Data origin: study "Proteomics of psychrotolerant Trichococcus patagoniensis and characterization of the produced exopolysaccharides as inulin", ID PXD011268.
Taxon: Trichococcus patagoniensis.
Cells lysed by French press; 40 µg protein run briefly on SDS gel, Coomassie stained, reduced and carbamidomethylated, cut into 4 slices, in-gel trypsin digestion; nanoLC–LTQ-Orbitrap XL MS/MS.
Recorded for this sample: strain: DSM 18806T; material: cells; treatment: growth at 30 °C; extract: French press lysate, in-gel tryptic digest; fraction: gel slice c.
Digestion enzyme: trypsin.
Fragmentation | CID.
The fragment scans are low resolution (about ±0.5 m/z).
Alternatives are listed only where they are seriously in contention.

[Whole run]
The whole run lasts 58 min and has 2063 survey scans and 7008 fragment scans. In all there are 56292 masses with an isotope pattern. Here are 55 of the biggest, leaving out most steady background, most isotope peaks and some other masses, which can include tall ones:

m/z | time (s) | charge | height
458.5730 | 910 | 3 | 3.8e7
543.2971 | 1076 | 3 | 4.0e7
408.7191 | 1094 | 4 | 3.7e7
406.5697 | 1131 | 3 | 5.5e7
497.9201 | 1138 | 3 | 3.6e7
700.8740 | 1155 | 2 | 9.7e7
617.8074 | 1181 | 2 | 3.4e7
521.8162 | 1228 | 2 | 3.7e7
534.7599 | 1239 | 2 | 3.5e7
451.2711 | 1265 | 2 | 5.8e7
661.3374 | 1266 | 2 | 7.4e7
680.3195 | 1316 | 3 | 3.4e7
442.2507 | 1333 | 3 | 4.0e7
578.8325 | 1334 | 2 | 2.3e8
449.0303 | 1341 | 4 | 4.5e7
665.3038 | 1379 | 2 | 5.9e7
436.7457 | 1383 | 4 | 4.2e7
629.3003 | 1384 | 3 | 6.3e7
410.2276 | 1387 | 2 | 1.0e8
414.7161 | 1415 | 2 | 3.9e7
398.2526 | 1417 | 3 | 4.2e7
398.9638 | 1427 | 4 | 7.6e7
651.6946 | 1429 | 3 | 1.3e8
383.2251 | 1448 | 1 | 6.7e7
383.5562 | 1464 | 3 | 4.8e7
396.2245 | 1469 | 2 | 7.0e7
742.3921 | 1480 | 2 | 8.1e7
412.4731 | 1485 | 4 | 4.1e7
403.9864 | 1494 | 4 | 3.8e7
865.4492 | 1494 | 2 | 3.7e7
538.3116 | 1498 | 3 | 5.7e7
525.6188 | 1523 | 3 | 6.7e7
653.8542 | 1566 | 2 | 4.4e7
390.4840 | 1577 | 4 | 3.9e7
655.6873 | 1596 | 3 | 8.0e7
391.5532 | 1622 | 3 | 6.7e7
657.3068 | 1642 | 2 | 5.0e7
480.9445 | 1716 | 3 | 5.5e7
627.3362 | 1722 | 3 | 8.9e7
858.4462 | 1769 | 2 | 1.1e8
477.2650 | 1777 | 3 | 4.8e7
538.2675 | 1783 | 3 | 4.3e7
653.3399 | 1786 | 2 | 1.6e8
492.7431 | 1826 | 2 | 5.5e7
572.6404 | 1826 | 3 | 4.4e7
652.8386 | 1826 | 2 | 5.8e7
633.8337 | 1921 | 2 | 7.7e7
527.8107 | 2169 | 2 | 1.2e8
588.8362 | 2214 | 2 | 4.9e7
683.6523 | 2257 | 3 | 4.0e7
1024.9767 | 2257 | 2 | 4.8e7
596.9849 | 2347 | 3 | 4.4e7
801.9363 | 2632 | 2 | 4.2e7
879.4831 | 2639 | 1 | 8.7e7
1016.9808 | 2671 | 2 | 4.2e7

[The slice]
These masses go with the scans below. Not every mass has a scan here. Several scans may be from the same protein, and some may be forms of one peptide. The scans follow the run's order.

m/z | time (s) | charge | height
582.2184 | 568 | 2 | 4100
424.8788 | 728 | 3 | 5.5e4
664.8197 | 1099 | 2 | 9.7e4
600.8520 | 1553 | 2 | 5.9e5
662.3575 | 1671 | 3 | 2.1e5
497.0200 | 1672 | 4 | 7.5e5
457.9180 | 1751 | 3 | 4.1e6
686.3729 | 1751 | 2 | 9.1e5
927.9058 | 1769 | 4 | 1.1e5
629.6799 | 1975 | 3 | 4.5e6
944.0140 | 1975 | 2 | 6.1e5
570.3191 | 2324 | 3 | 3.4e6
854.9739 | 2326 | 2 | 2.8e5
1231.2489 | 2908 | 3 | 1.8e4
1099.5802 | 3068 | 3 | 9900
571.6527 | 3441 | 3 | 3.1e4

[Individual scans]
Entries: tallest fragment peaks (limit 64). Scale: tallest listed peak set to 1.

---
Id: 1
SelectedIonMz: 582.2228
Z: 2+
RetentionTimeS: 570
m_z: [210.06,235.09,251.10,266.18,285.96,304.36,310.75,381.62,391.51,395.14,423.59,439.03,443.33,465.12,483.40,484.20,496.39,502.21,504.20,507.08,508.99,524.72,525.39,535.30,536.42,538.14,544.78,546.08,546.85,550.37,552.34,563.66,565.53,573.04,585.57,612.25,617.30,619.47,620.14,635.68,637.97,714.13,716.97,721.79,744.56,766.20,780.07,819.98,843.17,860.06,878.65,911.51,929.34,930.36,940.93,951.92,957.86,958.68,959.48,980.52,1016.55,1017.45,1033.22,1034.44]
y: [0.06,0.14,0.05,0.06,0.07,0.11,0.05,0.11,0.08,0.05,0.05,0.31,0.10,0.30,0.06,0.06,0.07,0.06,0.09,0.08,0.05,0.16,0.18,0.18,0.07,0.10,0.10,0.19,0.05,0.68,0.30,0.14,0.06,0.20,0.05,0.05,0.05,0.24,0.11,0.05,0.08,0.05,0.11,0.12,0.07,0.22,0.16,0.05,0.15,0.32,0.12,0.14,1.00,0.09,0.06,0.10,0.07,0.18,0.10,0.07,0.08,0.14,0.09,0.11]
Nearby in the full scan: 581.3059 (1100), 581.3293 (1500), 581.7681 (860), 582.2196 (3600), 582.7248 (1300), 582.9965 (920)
Fragment assignments:
929.34: y7
860.06: b7
465.12: y7^2
619.47: y5
766.20: y6
573.04: parent-H2O^2
235.09: b2
304.36: y2
930.36: y7 M+1
504.20: y4
Putative IDs:
1. SM[Oxidation]YM[Oxidation]DAEER, very strong

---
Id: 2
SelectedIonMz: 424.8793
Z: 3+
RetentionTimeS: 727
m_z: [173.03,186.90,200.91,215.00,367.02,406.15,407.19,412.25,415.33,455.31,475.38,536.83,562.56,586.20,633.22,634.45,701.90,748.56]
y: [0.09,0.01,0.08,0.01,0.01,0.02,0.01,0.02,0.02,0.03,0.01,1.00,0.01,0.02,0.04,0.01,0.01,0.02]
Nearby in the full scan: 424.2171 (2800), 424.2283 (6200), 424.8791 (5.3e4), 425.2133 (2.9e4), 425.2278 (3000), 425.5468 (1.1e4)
Fragment assignments: no assignments
Putative IDs: no reliable match

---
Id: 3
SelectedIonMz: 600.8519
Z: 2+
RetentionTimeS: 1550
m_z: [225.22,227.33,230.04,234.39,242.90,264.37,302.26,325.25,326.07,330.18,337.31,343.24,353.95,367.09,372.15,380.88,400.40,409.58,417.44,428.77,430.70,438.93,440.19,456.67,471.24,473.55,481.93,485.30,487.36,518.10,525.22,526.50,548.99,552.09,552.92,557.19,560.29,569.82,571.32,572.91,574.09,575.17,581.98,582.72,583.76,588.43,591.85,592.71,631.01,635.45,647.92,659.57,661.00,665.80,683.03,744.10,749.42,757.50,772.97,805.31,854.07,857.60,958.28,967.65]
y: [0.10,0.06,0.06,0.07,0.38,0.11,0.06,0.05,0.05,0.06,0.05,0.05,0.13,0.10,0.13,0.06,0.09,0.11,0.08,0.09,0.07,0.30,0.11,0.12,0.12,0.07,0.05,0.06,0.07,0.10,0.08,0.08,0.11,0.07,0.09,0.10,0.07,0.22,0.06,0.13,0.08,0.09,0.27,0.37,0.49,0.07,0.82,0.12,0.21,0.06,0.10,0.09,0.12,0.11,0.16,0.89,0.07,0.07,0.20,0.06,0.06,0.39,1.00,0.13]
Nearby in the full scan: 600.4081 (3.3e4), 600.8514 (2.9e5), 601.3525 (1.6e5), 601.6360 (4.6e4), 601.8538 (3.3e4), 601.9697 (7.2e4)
Fragment assignments:
958.28: y9
744.10: y7
591.85: parent-H2O^2
857.60: y8
242.90: b2
438.93: b4-H2O
631.01: y6
683.03: b6
518.10: y5
552.92: b5-NH3
552.09: b5-H2O
854.07: b8
Putative IDs:
1. NQTIIINGISK, very strong

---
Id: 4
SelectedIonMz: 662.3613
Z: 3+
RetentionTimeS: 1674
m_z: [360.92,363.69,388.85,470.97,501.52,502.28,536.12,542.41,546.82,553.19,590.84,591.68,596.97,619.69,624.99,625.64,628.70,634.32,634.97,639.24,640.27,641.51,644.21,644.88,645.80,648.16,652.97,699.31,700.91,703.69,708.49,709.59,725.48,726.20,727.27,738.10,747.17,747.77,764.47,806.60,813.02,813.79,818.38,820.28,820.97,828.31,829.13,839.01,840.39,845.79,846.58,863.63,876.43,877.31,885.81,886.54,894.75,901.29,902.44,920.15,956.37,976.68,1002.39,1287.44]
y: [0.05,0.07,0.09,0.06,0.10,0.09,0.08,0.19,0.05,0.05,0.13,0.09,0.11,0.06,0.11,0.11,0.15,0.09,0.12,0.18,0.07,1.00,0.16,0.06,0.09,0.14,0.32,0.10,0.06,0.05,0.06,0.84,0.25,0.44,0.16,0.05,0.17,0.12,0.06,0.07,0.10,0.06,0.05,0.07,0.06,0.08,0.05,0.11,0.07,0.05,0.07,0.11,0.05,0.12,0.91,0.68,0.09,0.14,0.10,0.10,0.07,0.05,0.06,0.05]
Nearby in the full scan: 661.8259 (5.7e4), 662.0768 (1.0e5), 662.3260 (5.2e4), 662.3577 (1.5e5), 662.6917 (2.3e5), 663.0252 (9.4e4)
Fragment assignments:
885.81: y14^2
725.48: b12^2
644.21: y10^2
628.70: y15^3
901.29: y7
634.97: y10-H2O^2
863.63: b14^2
902.44: y7 M+1
920.15: b15^2
699.31: b6
634.32: y5-NH3
536.12: y4
828.31: y13^2
956.37: b8
764.47: y12^2
Putative IDs:
1. TIDQLQKEKYSDYIIK, very strong

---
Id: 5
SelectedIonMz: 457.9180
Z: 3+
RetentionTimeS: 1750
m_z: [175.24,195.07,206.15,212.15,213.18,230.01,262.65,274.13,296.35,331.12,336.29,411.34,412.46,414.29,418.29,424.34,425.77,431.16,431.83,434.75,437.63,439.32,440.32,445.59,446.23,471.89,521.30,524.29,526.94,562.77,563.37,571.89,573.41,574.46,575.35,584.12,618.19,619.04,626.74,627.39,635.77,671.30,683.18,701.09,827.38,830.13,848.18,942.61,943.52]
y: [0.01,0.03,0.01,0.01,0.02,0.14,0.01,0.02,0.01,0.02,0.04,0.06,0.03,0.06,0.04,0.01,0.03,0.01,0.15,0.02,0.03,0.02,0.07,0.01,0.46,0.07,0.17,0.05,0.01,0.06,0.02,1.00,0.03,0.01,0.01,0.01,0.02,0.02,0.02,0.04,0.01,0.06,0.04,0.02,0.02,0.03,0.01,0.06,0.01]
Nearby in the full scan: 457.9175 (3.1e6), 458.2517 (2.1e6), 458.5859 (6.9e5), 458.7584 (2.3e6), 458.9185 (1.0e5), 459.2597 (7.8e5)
Fragment assignments:
571.89: y10^2
521.30: y9^2
230.01: b2
471.89: y8^2
562.77: y10-H2O^2
414.29: y7^2
411.34: y3
671.30: y5
942.61: y8
524.29: y4
336.29: y5^2
213.18: b2-NH3
943.52: y8 M+1
Putative IDs:
1. TQTVDGVFIHVR, very strong

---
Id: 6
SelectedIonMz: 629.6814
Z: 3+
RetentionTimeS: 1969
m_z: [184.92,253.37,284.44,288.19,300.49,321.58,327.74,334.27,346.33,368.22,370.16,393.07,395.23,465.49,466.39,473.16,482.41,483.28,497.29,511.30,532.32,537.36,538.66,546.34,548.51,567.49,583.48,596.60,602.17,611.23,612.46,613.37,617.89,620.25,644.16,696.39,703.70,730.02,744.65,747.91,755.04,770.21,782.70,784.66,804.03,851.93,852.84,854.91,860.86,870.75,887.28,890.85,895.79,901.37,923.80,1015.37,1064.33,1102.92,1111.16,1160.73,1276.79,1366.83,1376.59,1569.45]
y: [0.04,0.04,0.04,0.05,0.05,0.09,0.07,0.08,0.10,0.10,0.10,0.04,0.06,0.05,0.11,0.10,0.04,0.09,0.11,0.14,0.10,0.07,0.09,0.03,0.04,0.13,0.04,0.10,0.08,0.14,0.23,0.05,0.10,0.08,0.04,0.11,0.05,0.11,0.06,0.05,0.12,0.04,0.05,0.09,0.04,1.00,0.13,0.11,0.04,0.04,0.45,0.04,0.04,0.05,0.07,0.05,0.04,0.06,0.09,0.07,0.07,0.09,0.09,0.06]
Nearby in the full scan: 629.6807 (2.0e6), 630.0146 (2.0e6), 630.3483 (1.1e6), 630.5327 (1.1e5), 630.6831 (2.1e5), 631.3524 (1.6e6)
Fragment assignments:
851.93: y16^2
887.28: y17^2
611.23: b7 or b13^2
696.39: a8
497.29: y13^3
370.16: a5
537.36: y4
1276.79: y11
1064.33: y9
Putative IDs:
1. LAGGVNVLVETAPEKDFK, strong

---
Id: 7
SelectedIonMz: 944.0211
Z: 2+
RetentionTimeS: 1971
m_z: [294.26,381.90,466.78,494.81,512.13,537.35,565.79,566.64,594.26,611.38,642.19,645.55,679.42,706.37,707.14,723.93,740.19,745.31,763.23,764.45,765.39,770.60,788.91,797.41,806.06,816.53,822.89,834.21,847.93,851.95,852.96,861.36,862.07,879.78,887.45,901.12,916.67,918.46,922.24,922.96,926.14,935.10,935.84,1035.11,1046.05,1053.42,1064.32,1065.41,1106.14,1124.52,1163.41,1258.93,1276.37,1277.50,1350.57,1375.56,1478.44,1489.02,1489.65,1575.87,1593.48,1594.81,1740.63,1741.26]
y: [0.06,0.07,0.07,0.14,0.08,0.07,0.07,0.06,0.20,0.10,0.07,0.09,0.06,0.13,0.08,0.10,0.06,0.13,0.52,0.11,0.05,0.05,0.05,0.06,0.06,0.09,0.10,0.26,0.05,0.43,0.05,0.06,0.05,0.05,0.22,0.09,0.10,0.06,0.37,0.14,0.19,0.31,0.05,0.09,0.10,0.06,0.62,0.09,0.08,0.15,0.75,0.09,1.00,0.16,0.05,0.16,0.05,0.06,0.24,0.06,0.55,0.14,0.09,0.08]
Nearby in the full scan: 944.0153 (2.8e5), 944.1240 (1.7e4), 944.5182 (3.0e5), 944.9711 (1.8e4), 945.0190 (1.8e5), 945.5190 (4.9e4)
The same neutral mass as scan 6, in a different charge state and at about the same time. The peaks in common include scan 6's y4, y9, y11, y16^2 and y17^2.
Fragment assignments:
1276.37: y11
1163.41: y10
1064.32: y9
1593.48: b16
763.23: y6
851.95: y16^2
935.10: parent-H2O^2
834.21: y7
1489.65: y13
887.45: y17^2
594.26: b7-NH3
1375.56: y12
1277.50: y11 M+1
1124.52: b12
706.37: b8-H2O
745.31: y13^2 or y6-H2O
611.38: b7
1065.41: y9 M+1
1740.63: b17
512.13: b6
537.35: y4
1053.42: b11
918.46: y8-NH3
797.41: b16^2
679.42: y12-H2O^2
1478.44: b15
1350.57: b14
Putative IDs:
1. LAGGVNVLVETAPEKDFK, very strong

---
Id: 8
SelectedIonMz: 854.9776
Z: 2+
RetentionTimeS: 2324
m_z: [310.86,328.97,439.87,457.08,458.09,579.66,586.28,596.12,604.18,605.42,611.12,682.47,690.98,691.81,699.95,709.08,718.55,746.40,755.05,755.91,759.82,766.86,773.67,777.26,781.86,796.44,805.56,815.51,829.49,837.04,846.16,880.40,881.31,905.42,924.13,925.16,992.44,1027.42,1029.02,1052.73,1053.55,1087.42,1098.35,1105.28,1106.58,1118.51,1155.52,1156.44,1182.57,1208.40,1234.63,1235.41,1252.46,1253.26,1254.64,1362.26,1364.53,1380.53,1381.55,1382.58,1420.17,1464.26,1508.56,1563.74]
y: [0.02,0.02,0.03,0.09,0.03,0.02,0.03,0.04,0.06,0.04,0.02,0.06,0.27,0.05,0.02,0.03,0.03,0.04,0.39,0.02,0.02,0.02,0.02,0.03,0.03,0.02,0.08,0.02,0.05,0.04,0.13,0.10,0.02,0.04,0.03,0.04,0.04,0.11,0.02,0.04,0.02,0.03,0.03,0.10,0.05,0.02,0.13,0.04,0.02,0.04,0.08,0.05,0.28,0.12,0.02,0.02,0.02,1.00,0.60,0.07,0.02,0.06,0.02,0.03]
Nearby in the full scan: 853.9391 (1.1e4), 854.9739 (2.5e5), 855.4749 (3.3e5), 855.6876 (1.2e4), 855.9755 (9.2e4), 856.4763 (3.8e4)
Fragment assignments:
1380.53: y12
1381.55: y12 M+1
755.05: y13^2
1252.46: b11
690.98: y12^2
846.16: parent-H2O^2
1155.52: y10
1253.26: b11 M+1
1027.42: y8
880.40: y7
1105.28: b10
457.08: y4
805.56: y14^2
1234.63: b11-H2O
604.18: y5
829.49: b8
1156.44: y10 M+1
992.44: b9
1098.35: y9
458.09: y4 M+1
586.28: y5-H2O
1087.42: b10-H2O
881.31: y7 M+1
1508.56: y13
611.12: b6
Putative IDs:
1. VTKPQGAFYLFPNVK, very strong

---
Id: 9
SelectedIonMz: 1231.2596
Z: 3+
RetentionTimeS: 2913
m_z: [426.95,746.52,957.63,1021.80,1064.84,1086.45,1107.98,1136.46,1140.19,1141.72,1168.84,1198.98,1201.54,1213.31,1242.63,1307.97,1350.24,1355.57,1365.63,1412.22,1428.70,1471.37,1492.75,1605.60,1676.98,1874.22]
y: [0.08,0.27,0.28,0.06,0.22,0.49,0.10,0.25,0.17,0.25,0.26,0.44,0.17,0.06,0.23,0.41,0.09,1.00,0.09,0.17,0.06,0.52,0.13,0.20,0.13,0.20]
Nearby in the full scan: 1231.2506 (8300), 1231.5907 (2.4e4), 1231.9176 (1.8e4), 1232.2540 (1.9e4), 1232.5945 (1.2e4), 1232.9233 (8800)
Fragment assignments:
1355.57: b13
1168.84: y22^2
1136.46: b23^2
1064.84: b21^2
1676.98: y15
1492.75: y13
Putative IDs:
1. MIELSSHSTSNPAGPSQYGALAALTGPQDFVEEMR, weak

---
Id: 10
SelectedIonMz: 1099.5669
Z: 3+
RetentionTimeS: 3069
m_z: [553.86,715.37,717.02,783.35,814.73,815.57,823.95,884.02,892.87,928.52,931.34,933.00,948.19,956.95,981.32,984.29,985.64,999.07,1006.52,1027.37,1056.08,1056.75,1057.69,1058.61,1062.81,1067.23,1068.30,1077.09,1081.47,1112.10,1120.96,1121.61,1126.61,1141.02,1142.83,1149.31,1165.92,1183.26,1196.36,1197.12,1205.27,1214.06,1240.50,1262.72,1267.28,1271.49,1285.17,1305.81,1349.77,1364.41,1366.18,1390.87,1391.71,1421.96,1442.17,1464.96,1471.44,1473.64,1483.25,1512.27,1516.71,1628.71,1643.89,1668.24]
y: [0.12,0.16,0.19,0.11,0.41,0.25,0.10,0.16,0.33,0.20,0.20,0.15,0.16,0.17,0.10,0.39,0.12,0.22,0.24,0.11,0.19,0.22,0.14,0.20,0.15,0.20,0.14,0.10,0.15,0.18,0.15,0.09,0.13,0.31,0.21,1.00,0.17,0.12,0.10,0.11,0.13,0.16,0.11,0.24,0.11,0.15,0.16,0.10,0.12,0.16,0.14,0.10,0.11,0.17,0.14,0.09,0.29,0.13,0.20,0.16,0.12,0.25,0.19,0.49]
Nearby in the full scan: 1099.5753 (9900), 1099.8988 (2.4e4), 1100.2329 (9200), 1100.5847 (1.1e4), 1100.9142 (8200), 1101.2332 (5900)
Fragment assignments:
1149.31: y21^2
814.73: y14^2
892.87: y16^2
1141.02: y21-NH3^2 or y21-H2O^2
1628.71: y14
1006.52: y18^2
931.34: y7
717.02: y12^2 or y5
956.95: y17^2
1421.96: y26^2
1364.41: y25^2
1271.49: y23^2
933.00: b19^2
1120.96: y20^2
981.32: b10-H2O or y27^3
Putative IDs:
1. GLAIVDADMIGQTVQGVPVVATDDTLHEYLR, strong

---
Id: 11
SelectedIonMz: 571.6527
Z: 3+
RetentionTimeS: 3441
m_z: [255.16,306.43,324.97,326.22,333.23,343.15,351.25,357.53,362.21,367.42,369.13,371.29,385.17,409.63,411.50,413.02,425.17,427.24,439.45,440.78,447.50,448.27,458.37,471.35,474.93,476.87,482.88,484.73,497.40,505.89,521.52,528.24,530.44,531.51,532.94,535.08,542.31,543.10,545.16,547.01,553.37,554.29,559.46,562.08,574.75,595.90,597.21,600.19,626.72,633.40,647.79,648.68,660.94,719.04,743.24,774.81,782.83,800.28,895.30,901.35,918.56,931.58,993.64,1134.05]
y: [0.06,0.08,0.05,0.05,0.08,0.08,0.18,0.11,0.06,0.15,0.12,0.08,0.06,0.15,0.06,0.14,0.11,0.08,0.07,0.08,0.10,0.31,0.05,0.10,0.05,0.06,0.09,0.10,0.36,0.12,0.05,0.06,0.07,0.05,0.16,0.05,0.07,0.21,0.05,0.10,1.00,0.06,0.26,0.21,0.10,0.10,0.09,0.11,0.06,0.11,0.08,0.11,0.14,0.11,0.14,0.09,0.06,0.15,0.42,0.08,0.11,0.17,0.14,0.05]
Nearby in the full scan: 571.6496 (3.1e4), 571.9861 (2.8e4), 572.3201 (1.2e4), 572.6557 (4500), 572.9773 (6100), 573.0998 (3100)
Fragment assignments:
895.30: b7
497.40: b8^2
448.27: y4
351.25: y3
931.58: y9
409.63: y8^2
660.94: y12-H2O^2
743.24: y13^2
505.89: y10-H2O^2
633.40: b11^2
333.23: y3-H2O
439.45: b7-H2O^2
Putative IDs:
1. LNFFYPLVASIPGFK, very strong

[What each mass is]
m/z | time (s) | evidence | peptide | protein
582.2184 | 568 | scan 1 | SM[Oxidation]YM[Oxidation]DAEER | Exopolysaccharide biosynthesis polyprenyl glycosylphosphotransferase (A0A2T5IQ32)
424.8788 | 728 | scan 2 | not assigned | -
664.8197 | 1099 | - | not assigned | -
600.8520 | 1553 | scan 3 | NQTIIINGISK | Aminotransferase (A0A2T5ILL0)
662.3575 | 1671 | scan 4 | TIDQLQKEKYSDYIIK | Exopolysaccharide biosynthesis polyprenyl glycosylphosphotransferase (A0A2T5IQ32)
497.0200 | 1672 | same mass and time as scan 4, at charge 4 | TIDQLQKEKYSDYIIK | Exopolysaccharide biosynthesis polyprenyl glycosylphosphotransferase (A0A2T5IQ32)
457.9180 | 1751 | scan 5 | TQTVDGVFIHVR | Exopolysaccharide biosynthesis polyprenyl glycosylphosphotransferase (A0A2T5IQ32)
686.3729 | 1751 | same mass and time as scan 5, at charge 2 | TQTVDGVFIHVR | Exopolysaccharide biosynthesis polyprenyl glycosylphosphotransferase (A0A2T5IQ32)
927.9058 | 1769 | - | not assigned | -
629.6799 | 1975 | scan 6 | LAGGVNVLVETAPEKDFK | Aminotransferase (A0A2T5ILL0)
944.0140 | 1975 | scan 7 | LAGGVNVLVETAPEKDFK | Aminotransferase (A0A2T5ILL0)
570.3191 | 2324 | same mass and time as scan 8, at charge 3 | VTKPQGAFYLFPNVK | Aminotransferase (A0A2T5ILL0)
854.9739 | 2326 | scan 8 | VTKPQGAFYLFPNVK | Aminotransferase (A0A2T5ILL0)
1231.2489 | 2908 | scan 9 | MIELSSHSTSNPAGPSQYGALAALTGPQDFVEEMR (uncertain) | Aminotransferase (A0A2T5ILL0), if the peptide is right
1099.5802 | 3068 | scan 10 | GLAIVDADMIGQTVQGVPVVATDDTLHEYLR | Exopolysaccharide biosynthesis polyprenyl glycosylphosphotransferase (A0A2T5IQ32)
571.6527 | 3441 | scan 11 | LNFFYPLVASIPGFK | Aminotransferase (A0A2T5ILL0)

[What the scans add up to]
- Scans 1, 4, 5 and 10: 4 peptides of Exopolysaccharide biosynthesis polyprenyl glycosylphosphotransferase (C8U37_10234, A0A2T5IQ32). These scans cover residues 158-216 and 331-339 of its 470 residues.
- Scans 3, 6, 7, 8 and 11: 4 peptides of Aminotransferase (C8U37_10782, A0A2T5ILL0). These scans cover residues 135-152, 229-239 and 302-331 of its 396 residues. Scan 9 may belong here too.